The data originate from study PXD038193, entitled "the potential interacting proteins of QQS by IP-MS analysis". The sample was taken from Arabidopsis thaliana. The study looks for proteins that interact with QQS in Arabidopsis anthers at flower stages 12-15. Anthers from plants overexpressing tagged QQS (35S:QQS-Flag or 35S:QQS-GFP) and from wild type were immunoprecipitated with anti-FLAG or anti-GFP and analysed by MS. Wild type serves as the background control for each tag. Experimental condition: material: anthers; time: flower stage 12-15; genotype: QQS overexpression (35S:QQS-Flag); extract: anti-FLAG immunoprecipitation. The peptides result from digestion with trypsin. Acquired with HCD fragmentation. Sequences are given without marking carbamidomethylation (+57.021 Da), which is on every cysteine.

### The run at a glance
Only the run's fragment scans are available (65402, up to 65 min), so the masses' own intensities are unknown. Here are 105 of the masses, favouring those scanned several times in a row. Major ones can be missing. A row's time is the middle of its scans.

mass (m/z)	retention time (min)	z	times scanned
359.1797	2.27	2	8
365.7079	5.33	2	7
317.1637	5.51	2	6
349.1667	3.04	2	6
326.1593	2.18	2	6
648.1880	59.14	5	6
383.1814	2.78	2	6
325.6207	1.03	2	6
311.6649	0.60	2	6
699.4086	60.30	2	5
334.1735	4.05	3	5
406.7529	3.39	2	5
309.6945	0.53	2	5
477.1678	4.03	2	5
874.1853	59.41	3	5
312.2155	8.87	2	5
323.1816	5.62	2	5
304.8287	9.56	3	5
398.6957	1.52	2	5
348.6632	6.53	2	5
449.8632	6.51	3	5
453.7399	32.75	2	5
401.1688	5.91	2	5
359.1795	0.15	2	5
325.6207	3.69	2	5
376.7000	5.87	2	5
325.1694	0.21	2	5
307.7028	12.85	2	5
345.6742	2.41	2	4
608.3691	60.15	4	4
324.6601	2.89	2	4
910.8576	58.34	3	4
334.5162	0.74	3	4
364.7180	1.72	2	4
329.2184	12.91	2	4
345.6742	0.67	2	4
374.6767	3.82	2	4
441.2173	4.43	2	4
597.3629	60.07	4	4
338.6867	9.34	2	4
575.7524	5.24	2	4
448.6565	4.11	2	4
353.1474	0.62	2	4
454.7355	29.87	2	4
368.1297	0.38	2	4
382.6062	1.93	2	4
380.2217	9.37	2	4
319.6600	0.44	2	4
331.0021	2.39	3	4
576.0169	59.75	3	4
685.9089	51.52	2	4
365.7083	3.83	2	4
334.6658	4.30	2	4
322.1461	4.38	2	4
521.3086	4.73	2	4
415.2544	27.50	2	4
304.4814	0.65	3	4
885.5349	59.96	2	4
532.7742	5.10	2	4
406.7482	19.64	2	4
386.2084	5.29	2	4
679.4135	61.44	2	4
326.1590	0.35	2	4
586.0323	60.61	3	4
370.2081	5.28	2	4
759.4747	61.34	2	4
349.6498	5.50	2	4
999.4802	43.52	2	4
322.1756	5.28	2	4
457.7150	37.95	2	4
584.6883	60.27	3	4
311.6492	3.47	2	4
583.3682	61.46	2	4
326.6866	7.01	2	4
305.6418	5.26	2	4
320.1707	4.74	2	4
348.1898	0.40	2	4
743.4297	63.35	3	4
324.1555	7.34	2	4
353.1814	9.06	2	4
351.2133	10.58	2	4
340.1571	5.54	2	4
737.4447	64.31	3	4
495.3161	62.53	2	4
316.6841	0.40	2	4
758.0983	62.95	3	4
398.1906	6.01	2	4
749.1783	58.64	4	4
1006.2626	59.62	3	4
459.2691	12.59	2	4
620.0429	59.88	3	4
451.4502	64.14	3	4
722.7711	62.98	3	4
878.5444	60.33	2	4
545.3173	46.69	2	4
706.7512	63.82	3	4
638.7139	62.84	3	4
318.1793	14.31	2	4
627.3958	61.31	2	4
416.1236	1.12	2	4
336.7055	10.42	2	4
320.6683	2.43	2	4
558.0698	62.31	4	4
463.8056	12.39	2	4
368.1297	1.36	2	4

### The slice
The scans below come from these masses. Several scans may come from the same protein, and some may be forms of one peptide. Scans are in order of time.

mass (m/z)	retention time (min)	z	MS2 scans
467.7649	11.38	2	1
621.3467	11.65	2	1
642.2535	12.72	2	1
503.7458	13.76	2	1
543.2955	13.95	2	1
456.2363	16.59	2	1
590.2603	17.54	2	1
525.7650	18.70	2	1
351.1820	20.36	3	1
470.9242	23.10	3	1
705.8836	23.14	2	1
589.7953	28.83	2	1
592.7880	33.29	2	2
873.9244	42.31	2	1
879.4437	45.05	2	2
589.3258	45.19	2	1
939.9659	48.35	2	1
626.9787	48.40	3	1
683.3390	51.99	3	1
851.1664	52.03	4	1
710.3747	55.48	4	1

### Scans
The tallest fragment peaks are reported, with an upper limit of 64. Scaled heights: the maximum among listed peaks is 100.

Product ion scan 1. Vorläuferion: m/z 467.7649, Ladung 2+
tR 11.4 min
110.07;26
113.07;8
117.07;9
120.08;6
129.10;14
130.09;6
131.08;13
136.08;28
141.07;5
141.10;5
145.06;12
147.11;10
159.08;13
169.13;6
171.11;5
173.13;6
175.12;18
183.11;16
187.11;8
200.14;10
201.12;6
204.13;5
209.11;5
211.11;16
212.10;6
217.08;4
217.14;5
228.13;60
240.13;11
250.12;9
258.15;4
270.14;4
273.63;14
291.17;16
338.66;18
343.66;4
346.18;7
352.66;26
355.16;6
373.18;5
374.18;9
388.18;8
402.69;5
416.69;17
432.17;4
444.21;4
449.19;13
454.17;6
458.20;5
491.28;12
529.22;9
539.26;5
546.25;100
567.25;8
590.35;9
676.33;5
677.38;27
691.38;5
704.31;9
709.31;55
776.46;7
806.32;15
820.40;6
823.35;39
Peak assignments: y1 (147.11) | y6 (677.38) | y7 (776.46) | b2 (159.08) | b3 (258.15) | y1-H2O (129.10) | y1-NH3 (130.09) | b2-H2O (141.07) | b3-H2O (240.13) | a2 (131.08)
Best hit: TGVKVDSTK
Estimated confidence: 40%

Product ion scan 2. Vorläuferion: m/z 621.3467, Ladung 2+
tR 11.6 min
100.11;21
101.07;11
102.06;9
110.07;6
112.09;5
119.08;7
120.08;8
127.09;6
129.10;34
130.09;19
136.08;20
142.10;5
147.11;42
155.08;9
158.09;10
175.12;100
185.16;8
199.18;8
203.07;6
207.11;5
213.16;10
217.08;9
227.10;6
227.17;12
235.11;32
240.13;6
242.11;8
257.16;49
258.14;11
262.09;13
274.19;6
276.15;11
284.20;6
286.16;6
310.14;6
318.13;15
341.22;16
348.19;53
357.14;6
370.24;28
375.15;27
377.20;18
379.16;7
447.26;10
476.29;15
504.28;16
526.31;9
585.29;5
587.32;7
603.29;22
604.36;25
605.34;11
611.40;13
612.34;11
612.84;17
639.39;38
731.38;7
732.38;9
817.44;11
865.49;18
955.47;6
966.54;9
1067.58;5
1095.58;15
Peak assignments: y1 (147.11) | y2 (276.15) | y3 (377.20) | b4 (526.31) | b5 (639.39) | b7 (865.49) | b8 (966.54) | b9 (1095.58) | y1-H2O (129.10) | y1-NH3 (130.09) | y5-H2O (585.29) | y8-NH3 (955.47) | y9-H2O (1067.58) | a5 (611.40) | precursor-H2O++ (612.34) | precursor-NH3++ (612.84) | Q immonium (101.07) | E immonium (102.06) | R-NH3 immonium (112.09)
Best hit: RLQQLPETEK
Estimated confidence: 99%

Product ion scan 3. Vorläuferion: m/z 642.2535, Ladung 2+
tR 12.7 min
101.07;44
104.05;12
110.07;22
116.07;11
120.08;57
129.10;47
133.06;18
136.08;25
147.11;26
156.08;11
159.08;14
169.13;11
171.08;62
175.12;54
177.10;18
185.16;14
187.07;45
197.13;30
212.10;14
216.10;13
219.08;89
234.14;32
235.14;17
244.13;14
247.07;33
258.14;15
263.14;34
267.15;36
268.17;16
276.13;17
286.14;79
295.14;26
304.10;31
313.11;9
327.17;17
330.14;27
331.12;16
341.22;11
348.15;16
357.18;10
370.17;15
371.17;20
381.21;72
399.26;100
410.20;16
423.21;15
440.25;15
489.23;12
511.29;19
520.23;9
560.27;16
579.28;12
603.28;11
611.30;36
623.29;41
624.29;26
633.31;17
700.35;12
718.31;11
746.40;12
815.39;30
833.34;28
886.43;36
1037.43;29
Peak assignments: y1 (147.11) | y5 (603.28) | y6 (718.31) | y7 (833.34) | y9 (1037.43) | b2 (247.07) | b3 (304.10) | y1-H2O (129.10) | y2-NH3 (244.13) | a2 (219.08) | M immonium (104.05) | F immonium (120.08)
Best hit: DMGFDDNNNNK
Estimated confidence: 99%

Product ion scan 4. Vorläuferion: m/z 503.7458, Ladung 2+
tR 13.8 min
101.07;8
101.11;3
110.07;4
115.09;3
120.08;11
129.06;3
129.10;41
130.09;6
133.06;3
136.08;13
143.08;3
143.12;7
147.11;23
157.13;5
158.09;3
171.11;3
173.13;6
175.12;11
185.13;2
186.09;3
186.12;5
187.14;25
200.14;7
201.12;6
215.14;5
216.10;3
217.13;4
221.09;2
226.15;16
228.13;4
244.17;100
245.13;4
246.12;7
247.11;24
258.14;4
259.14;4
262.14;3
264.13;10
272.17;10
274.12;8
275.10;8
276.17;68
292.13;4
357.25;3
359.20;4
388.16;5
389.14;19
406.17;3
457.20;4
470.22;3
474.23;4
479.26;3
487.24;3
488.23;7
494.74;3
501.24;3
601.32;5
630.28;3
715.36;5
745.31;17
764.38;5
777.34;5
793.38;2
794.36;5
Peak assignments: y1 (147.11) | y2 (244.17) | y3 (359.20) | y4 (488.23) | y5 (601.32) | y6 (715.36) | b2 (292.13) | b3 (406.17) | y1-H2O (129.10) | y1-NH3 (130.09) | y2-H2O (226.15) | y4-H2O (470.22) | b2-H2O (274.12) | b2-NH3 (275.10) | b3-H2O (388.16) | b3-NH3 (389.14) | b4-H2O (501.24) | b5-H2O (630.28) | b6-H2O (745.31) | a1 (101.07) | a2 (264.13) | precursor-H2O++ (494.74) | int NI-CO (200.14) | int NI (228.13) | K immonium (101.11) | Y immonium (136.08)
Best hit: QYNIEDPK
Estimated confidence: 99%

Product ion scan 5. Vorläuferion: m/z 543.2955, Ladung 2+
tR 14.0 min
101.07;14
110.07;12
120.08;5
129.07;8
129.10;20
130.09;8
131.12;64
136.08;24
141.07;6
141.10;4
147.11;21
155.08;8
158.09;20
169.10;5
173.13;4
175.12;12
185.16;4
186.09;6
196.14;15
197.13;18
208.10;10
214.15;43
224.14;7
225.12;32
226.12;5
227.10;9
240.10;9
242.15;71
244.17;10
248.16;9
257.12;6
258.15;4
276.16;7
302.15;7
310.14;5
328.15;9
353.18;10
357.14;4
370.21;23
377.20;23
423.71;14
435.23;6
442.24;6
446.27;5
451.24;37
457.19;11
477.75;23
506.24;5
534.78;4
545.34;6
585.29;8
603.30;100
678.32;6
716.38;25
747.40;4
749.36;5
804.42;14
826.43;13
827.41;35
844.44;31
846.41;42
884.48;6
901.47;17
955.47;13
Relative to scan 2, this peptide measures about 156.10 Da lighter. The peaks in common include that scan's y1, y2 and y3. Shifted by that mass: scan 2's b4 to 370.21 (b3 here).
Peak assignments: y1 (147.11) | y2 (276.16) | y3 (377.20) | y4 (506.24) | y5 (603.30) | y5++ (302.15) | y6 (716.38) | y7 (844.44) | b2 (242.15) | b3 (370.21) | y1-H2O (129.10) | y1-NH3 (130.09) | y2-H2O (258.15) | y5-H2O (585.29) | y7-H2O (826.43) | y7-NH3 (827.41) | y8-NH3 (955.47) | y8-H2O++ (477.75) | b2-H2O (224.14) | b2-NH3 (225.12) | b3-NH3 (353.18) | a2 (214.15) | precursor-NH3++ (534.78) | int PE (227.10) | int QQ (257.12) | int PET-H2O (310.14) | int PET (328.15) | int PETE (457.19) | Q immonium (101.07)
Best hit: LQQLPETEK
Estimated confidence: 99%

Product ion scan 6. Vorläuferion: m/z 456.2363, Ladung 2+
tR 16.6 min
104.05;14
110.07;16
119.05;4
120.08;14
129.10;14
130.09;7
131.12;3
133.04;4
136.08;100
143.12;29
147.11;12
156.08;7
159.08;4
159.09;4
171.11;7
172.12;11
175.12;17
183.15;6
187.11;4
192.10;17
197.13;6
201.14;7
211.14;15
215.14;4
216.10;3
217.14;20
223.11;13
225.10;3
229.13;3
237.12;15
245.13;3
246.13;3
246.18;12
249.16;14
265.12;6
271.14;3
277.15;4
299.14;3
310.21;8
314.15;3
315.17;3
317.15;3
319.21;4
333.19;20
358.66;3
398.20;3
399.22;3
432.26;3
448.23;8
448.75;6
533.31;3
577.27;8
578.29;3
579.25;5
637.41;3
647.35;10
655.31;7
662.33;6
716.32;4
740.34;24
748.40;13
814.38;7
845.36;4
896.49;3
Peak assignments: y1 (147.11) | y2 (333.19) | y3 (432.26) | y4 (533.31) | y5 (647.35) | y6 (748.40) | b2 (265.12) | y1-H2O (129.10) | y1-NH3 (130.09) | y5-H2O++ (315.17) | a2 (237.12) | int TNT-H2O (299.14) | int TNT (317.15) | Y immonium (136.08) | W immonium (159.09)
Best hit: YTNTVWK
Estimated confidence: 99%

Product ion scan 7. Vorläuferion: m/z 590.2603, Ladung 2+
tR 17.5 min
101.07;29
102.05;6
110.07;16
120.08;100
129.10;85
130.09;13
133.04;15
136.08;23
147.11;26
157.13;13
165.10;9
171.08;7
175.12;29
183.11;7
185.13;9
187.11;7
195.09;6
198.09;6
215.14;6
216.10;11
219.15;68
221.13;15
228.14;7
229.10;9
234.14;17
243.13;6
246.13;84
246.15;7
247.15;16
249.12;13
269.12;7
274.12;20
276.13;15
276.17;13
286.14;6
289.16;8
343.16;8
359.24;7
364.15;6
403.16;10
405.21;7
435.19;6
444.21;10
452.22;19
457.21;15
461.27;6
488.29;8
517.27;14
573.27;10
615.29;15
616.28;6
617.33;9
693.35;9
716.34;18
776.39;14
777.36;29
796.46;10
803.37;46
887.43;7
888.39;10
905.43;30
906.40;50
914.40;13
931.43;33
Peak assignments: y1 (175.12) | y2 (246.15) | y3 (359.24) | y4 (488.29) | y5 (617.33) | y6 (777.36) | y7 (906.40) | b2 (274.12) | b3 (403.16) | y7-H2O (888.39) | a1 (133.04) | a2 (246.13) | E immonium (102.05)
Best hit: CLECEELAR
Estimated confidence: 99%

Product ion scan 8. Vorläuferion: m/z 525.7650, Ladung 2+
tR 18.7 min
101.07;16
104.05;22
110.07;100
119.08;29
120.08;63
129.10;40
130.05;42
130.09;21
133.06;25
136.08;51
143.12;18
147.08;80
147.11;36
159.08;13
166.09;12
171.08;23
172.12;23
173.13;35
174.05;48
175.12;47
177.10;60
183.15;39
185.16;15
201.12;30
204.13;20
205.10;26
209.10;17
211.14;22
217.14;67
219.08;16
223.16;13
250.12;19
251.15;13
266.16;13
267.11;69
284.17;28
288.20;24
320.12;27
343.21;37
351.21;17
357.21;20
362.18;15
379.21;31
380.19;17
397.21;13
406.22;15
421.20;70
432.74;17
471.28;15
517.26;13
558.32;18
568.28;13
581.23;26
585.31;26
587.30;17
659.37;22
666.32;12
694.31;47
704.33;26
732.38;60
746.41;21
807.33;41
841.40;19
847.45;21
Peak assignments: y1 (147.08) | y3 (357.21) | b2 (267.11) | b5 (581.23) | b6 (694.31) | y1-NH3 (130.05) | a6 (666.32) | Q immonium (101.07) | H immonium (110.07)
Best hit: HEAENLPIQ
Estimated confidence: 95%

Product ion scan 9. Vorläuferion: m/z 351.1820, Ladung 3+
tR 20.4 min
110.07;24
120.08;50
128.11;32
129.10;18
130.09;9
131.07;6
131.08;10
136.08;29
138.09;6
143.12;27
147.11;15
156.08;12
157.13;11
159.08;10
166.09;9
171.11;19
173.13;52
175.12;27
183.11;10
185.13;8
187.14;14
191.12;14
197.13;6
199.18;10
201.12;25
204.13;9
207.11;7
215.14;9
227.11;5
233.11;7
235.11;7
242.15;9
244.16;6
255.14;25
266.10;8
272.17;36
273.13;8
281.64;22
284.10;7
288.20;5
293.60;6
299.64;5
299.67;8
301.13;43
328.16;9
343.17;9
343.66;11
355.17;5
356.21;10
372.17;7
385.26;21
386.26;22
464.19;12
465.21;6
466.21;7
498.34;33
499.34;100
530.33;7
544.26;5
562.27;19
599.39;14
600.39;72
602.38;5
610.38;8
Peak assignments: y1 (156.08) | y2 (227.11) | y3 (328.16) | y4 (465.21) | y4++ (233.11) | y5 (562.27) | y5++ (281.64) | y6++ (355.17) | b2 (159.08) | y5-H2O (544.26) | a2 (131.08) | a3 (244.16) | H immonium (110.07) | F immonium (120.08)
Best hit: TGLAFPHTAH
Estimated confidence: 95%

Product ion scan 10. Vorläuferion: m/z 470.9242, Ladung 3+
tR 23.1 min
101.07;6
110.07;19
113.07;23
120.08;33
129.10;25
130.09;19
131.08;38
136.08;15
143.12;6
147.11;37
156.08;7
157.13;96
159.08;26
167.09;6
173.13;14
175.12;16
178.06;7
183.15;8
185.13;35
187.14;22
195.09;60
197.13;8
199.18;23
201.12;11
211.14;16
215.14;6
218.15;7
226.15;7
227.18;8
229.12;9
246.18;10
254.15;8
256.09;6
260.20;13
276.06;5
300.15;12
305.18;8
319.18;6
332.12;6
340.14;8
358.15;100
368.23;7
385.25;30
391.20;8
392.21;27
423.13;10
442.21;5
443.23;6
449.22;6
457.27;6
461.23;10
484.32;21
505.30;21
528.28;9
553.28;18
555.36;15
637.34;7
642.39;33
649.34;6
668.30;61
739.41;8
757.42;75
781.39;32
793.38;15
Peak assignments: y1 (147.11) | y2 (218.15) | y3 (305.18) | y4 (392.21) | y5 (505.30) | y10++ (528.28) | y12++ (649.34) | b2 (227.18) | b7 (793.38) | y1-H2O (129.10) | y1-NH3 (130.09) | y2-NH3 (201.12) | a2 (199.18) | Q immonium (101.07) | H immonium (110.07)
Best hit: LLEHGDQLLSSAK
Estimated confidence: 99%
Probably co-isolated: ALDSAVPLR, 2+, precursor 471.27. Ions: y1 (175.12) | b2 (185.13) | b3 (300.15) | y3 (385.25) | y4 (484.32) | y5 (555.36) | y6 (642.39) | y7 (757.42)

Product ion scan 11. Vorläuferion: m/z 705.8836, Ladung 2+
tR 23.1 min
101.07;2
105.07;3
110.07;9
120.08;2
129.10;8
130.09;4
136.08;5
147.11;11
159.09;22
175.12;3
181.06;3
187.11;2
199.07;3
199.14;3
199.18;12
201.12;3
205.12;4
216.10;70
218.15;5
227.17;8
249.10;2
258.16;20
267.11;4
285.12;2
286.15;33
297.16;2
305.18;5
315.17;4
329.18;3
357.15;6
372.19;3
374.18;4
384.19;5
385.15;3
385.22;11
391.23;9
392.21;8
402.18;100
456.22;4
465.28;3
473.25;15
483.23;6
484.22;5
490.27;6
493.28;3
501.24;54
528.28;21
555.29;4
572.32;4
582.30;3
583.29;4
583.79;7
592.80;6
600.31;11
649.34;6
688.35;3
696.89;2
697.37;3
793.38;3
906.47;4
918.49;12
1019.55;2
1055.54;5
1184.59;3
Same neutral mass as scan 10, at another charge and at about the same time. Shared peaks include scan 10's b2, b7, y1, y2, y3, y4, y10++ and y12++.
Peak assignments: y1 (147.11) | y2 (218.15) | y3 (305.18) | y4 (392.21) | y9 (918.49) | y10 (1055.54) | y10++ (528.28) | y11 (1184.59) | y11++ (592.80) | y12++ (649.34) | b2 (227.17) | b4 (493.28) | b7 (793.38) | b8 (906.47) | b9 (1019.55) | y1-H2O (129.10) | y1-NH3 (130.09) | y2-NH3 (201.12) | y11-H2O++ (583.79) | a2 (199.18) | a4 (465.28) | precursor-NH3++ (697.37) | Q immonium (101.07) | H immonium (110.07)
Best hit: LLEHGDQLLSSAK
Estimated confidence: 99%

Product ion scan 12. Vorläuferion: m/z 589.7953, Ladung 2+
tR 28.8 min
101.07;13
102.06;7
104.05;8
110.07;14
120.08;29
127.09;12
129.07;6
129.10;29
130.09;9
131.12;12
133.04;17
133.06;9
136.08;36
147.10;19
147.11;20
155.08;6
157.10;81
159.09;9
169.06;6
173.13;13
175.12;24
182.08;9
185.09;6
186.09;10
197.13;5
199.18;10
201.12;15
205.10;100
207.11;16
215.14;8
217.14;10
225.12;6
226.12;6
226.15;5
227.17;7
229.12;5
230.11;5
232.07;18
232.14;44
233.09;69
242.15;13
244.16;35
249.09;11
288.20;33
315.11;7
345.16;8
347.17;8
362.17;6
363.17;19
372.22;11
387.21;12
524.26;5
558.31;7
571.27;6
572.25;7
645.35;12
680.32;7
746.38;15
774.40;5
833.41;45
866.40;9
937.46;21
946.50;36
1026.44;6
Peak assignments: y1 (147.11) | y2 (244.16) | y4 (372.22) | y5 (558.31) | y7 (746.38) | y8 (833.41) | y9 (946.50) | b2 (233.09) | y1-H2O (129.10) | y1-NH3 (130.09) | y2-H2O (226.15) | a2 (205.10) | int GAP (226.12) | M immonium (104.05) | W immonium (159.09)
Best hit: TMISTSWGAPK
Estimated confidence: 99%

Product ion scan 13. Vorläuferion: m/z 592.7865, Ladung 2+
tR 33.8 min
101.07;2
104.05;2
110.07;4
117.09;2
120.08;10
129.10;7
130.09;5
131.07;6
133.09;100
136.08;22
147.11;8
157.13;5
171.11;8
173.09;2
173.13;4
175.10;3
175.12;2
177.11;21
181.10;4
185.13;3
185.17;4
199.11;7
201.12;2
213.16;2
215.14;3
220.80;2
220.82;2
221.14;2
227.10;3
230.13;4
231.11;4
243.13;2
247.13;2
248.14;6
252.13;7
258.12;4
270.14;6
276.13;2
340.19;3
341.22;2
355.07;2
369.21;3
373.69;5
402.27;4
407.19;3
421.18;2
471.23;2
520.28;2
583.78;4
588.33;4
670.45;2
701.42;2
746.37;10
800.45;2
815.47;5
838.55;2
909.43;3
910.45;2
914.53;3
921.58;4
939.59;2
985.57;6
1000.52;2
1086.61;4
Peak assignments: y1 (147.11) | y3 (407.19) | y4 (520.28) | y6 (746.37) | y6++ (373.69) | b2 (276.13) | y1-H2O (129.10) | y1-NH3 (130.09) | y4-NH3++ (252.13) | b2-H2O (258.12) | b3-H2O (421.18) | a1 (101.07) | a2 (248.14) | precursor-H2O++ (583.78) | int PEI (340.19) | int PEIM (471.23) | M immonium (104.05) | F immonium (120.08) | Y immonium (136.08)
Best hit: QFYPEIMEK
Estimated confidence: 99%

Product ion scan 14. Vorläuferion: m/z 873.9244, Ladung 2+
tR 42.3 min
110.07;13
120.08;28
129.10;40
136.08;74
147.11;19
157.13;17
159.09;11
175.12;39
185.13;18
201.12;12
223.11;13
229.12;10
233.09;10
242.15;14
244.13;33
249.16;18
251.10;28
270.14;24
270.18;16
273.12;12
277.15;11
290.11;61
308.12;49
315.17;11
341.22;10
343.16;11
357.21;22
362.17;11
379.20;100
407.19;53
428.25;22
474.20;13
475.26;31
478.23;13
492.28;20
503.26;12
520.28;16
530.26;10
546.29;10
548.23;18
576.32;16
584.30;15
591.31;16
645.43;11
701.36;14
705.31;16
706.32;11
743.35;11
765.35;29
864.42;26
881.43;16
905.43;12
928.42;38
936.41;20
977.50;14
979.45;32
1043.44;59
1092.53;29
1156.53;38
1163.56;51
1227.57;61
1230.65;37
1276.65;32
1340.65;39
Peak assignments: y1 (175.12) | y6 (765.35) | y7 (928.42) | y8 (1043.44) | y9 (1156.53) | y10 (1227.57) | y11 (1340.65) | b2 (251.10) | b3 (308.12) | b4 (407.19) | b5 (520.28) | b6 (591.31) | y6-CH4SO (701.36) | y7-CH4SO (864.42) | y8-CH4SO (979.45) | y9-CH4SO (1092.53) | y10-CH4SO (1163.56) | y11-CH4SO (1276.65) | b2-H2O (233.09) | b3-H2O (290.11) | a2 (223.11) | a4 (379.20) | a5 (492.28) | int SGV (244.13) | int GVI (270.18) | int GVIA (341.22) | int SGVI (357.21) | Y immonium (136.08)
Best hit: YSGVIALDYSENM[Oxidation]LR
Estimated confidence: 99%

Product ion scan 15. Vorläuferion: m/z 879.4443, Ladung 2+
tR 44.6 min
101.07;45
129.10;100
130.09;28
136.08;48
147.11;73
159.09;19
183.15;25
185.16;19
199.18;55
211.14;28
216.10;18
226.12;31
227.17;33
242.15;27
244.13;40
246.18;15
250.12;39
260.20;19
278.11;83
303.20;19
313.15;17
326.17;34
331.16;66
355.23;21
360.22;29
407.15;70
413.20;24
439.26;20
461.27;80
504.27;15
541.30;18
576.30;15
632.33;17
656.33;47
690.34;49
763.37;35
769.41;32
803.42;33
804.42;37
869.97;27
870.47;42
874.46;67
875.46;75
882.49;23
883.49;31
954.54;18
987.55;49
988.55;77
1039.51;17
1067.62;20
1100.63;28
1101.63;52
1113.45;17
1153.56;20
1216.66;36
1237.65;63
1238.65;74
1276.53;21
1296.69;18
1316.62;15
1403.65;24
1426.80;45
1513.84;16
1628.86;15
Peak assignments: y1 (147.11) | y2 (260.20) | y4 (504.27) | y5 (632.33) | y6 (763.37) | y8 (1039.51) | y9 (1153.56) | y10 (1316.62) | y11 (1403.65) | b2 (227.17) | b3 (355.23) | y1-H2O (129.10) | y1-NH3 (130.09) | a2 (199.18) | Q immonium (101.07) | Y immonium (136.08)
Best hit: ILQSYNYLMQDEIK
Estimated confidence: 99%
Probably co-isolated: KDSPLDIIAINDTGGVK, 2+, precursor 878.48. Ions: b2 (244.13) | y2 (246.18) | y3 (303.20) | b3 (331.16) | y4 (360.22) | y5 (461.27) | b5 (541.30) | y6 (576.30) | b6 (656.33) | y7 (690.34) | b7 (769.41) | y8 (803.42) | y9 (874.46) | b8 (882.49) | y10 (987.55) | y11 (1100.63)

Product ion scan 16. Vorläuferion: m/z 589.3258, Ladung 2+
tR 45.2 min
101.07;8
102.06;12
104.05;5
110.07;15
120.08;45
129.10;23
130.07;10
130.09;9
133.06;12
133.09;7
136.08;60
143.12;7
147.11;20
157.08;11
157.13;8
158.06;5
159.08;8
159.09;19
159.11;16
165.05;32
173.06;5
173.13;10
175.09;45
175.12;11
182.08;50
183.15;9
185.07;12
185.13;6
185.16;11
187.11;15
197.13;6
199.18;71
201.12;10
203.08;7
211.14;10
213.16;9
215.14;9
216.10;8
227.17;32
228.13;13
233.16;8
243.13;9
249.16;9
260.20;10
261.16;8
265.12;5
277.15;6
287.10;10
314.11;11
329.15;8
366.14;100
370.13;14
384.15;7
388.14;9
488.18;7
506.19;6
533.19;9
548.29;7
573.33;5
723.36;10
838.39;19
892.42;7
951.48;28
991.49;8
Peak assignments: y1 (147.11) | y2 (260.20) | y6 (723.36) | y7 (838.39) | y8 (951.48) | b2 (227.17) | y1-H2O (129.10) | y1-NH3 (130.09) | a2 (199.18) | F immonium (120.08)
Best hit: LLLDSDFNIK
Estimated confidence: 99%

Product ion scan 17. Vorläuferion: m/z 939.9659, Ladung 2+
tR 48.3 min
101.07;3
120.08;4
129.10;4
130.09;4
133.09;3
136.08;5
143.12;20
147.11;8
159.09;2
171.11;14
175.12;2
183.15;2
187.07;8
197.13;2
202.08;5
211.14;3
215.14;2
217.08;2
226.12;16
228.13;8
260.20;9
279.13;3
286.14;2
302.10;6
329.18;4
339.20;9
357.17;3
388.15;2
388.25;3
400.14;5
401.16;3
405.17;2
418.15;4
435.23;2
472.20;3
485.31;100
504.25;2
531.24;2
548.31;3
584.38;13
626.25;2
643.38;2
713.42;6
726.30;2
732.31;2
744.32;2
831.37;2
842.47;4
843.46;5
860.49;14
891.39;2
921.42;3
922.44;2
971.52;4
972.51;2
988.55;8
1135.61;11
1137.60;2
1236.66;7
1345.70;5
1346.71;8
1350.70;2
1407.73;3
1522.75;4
Peak assignments: y1 (147.11) | y2 (260.20) | y3 (388.25) | y4 (485.31) | y5 (584.38) | y6 (713.42) | y7 (860.49) | y8 (988.55) | y9 (1135.61) | y10 (1236.66) | y11 (1350.70) | y12 (1407.73) | y13 (1522.75) | b2 (171.11) | b3 (228.13) | b4 (357.17) | b5 (472.20) | b8 (744.32) | y1-H2O (129.10) | y1-NH3 (130.09) | y7-NH3 (843.46) | y8-NH3 (971.52) | b7-NH3 (626.25) | b8-H2O (726.30) | a2 (143.12) | a4 (329.18) | int GE (187.07) | int VP (197.13) | int PQ (226.12) | int VGE (286.14) | int GED (302.10) | int PQI (339.20) | int DGNT (388.15) | int QFEV (504.25) | Q immonium (101.07) | F immonium (120.08)
Best hit: AVGEDGNTFQFEVPQIK
Estimated confidence: 99%

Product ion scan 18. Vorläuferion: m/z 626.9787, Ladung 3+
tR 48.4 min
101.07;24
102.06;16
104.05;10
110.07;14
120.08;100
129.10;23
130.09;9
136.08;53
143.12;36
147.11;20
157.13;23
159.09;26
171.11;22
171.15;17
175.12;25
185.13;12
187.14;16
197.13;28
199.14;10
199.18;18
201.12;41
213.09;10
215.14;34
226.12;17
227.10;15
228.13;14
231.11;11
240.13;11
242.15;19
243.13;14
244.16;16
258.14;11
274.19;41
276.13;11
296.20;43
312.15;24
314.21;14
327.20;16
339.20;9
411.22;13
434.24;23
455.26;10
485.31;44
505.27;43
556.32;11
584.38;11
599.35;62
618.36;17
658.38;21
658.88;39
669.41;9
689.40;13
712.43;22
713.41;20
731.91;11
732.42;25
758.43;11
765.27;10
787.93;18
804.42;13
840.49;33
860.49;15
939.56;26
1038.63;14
The same neutral mass as scan 17, in a different charge state and at about the same time. Recurring here: that scan's b2, b3, y1, y4, y5, y6 and y7.
Peak assignments: y1 (147.11) | y4 (485.31) | y5 (584.38) | y6 (713.41) | y7 (860.49) | b2 (171.11) | b3 (228.13) | y1-H2O (129.10) | y1-NH3 (130.09) | a2 (143.12) | int PQI (339.20) | Q immonium (101.07) | E immonium (102.06) | F immonium (120.08)
Best hit: AVGEDGNTFQFEVPQIK
Estimated confidence: 90%
Probably co-isolated: ITVVQIPIDVR, 2+, precursor 626.88. Ions: y1 (175.12) | b2 (215.14) | y2 (274.19) | b3 (314.21) | y5 (599.35) | y6 (712.43) | y7 (840.49) | y8 (939.56) | y9 (1038.63)

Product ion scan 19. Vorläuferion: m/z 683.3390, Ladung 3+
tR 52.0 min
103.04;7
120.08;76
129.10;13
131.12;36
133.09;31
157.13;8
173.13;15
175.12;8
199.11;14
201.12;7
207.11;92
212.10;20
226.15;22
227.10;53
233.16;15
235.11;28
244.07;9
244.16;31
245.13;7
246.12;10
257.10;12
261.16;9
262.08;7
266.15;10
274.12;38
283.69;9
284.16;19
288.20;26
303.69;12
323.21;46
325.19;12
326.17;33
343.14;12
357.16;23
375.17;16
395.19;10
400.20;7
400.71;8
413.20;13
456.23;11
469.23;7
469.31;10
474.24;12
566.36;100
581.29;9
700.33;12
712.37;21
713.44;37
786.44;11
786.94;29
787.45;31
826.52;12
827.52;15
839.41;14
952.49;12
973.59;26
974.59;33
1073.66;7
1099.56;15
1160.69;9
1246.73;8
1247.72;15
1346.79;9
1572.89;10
Peak assignments: y1 (175.12) | y2 (288.20) | y7 (839.41) | y8 (952.49) | y9 (1099.56) | y12++ (712.37) | b2 (235.11) | a2 (207.11) | int PNL (325.19) | F immonium (120.08)
Best hit: SFADGFPNLFINNAHDIR
Estimated confidence: 90%

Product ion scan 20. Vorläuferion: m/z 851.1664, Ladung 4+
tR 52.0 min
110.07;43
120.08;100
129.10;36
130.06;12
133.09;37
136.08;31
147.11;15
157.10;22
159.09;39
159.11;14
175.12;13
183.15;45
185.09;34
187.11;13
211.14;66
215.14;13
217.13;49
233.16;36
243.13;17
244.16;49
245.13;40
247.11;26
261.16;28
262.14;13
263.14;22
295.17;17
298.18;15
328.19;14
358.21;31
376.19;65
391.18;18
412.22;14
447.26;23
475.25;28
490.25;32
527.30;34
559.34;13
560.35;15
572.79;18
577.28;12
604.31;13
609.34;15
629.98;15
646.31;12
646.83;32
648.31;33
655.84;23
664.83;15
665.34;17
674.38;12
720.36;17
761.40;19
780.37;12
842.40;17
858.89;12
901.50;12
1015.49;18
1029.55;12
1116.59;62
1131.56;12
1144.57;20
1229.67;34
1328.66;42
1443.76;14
Peak assignments: y1 (175.12) | y4 (577.28) | y5 (648.31) | y6 (761.40) | y10 (1144.57) | y10++ (572.79) | y12 (1328.66) | y12++ (664.83) | y29+++ (1015.49) | b2 (211.14) | b3 (358.21) | b12++ (604.31) | b19+++ (629.98) | a2 (183.15) | H immonium (110.07) | F immonium (120.08) | W immonium (159.09) | y12++ isotope (665.34)
Best hit: LPFPSGSVDAVHAGAALHCWPSPTNAIAEICR
Estimated confidence: 90%

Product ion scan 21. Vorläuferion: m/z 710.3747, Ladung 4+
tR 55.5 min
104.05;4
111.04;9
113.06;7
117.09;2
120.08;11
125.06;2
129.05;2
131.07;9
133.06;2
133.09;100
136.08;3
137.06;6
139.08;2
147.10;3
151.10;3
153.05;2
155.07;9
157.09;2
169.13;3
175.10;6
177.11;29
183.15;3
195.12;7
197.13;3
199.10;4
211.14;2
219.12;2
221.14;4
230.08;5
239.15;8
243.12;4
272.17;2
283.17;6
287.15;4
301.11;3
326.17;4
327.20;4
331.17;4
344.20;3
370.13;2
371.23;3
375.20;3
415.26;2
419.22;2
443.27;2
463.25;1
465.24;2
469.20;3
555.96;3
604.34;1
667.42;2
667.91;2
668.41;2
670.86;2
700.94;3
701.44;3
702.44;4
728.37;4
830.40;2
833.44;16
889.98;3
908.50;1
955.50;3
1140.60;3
Peak assignments: y2 (272.17) | y8 (908.50) | y10 (1140.60) | y12++ (670.86) | y13++ (728.37) | y15++ (833.44) | y15+++ (555.96) | y16++ (889.98) | y17++ (955.50) | b2 (230.08) | b3 (301.11) | b8 (830.40) | b4-H2O (370.13) | b5-H2O (469.20) | M immonium (104.05) | F immonium (120.08)
Best hit: NDASVPVFVMLPLDTVTMSGHLNKPR
Estimated confidence: 90%

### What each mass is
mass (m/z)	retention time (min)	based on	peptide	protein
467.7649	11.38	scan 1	TGVKVDSTK (only a guess)	a variant or close relative of GDI1, if the peptide is right
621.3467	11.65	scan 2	RLQQLPETEK	PRS4
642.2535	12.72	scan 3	DMGFDDNNNNK	GDI1
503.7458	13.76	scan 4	QYNIEDPK	SBP1 (or a close relative)
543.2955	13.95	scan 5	LQQLPETEK	PRS4
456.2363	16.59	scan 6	YTNTVWK	GDI1
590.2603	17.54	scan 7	CLECEELAR	PRS4
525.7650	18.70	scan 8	HEAENLPIQ	CYSD1
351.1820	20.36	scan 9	TGLAFPHTAH	SBP1
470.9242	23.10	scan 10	LLEHGDQLLSSAK	BAM3
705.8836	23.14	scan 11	LLEHGDQLLSSAK	BAM3
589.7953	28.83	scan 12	TMISTSWGAPK	SBP1 (or a close relative)
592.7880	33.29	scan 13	QFYPEIMEK	SBP1 (or a close relative)
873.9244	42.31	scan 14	YSGVIALDYSENM[Oxidation]LR	At2g41040
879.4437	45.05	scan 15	ILQSYNYLMQDEIK	At2g41040
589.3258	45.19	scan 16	LLLDSDFNIK	SBP1
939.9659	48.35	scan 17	AVGEDGNTFQFEVPQIK	SBP1
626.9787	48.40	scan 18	AVGEDGNTFQFEVPQIK	SBP1
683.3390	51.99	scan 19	SFADGFPNLFINNAHDIR	PRS4
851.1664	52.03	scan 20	LPFPSGSVDAVHAGAALHCWPSPTNAIAEICR	At2g41040
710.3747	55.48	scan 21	NDASVPVFVMLPLDTVTMSGHLNKPR	BAM3

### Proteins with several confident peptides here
- Scans 2, 5, 7 and 19: 4 peptides of Ribose-phosphate pyrophosphokinase 4 (PRS4, Q680A5). These scans cover residues 33-41, 59-76 and 186-195 of its 337 residues.
- Scans 3 and 6: 2 peptides of Rho GDP-dissociation inhibitor 1 (GDI1, Q9SFC6). These scans cover residues 9-19 and 163-169 of its 240 residues. Scan 1 may belong here too.
- Scans 4, 9, 12, 13, 16, 17 and 18: 6 peptides of Selenium-binding protein 1 (SBP1, O23264). These scans cover residues 148-157, 182-191, 215-225, 352-359, 381-397 and 430-438 of its 490 residues. 3 of the peptides could also come from a close relative.
- Scans 10, 11 and 21: 2 peptides of Beta-amylase 3, chloroplastic (BAM3, O23553). These scans cover residues 82-107 and 346-358 of its 548 residues.
- Scans 14, 15 and 20: 3 peptides of Uncharacterized methyltransferase At2g41040, chloroplastic (At2g41040, Q0WPT7). These scans cover residues 208-222, 250-281 and 312-325 of its 352 residues.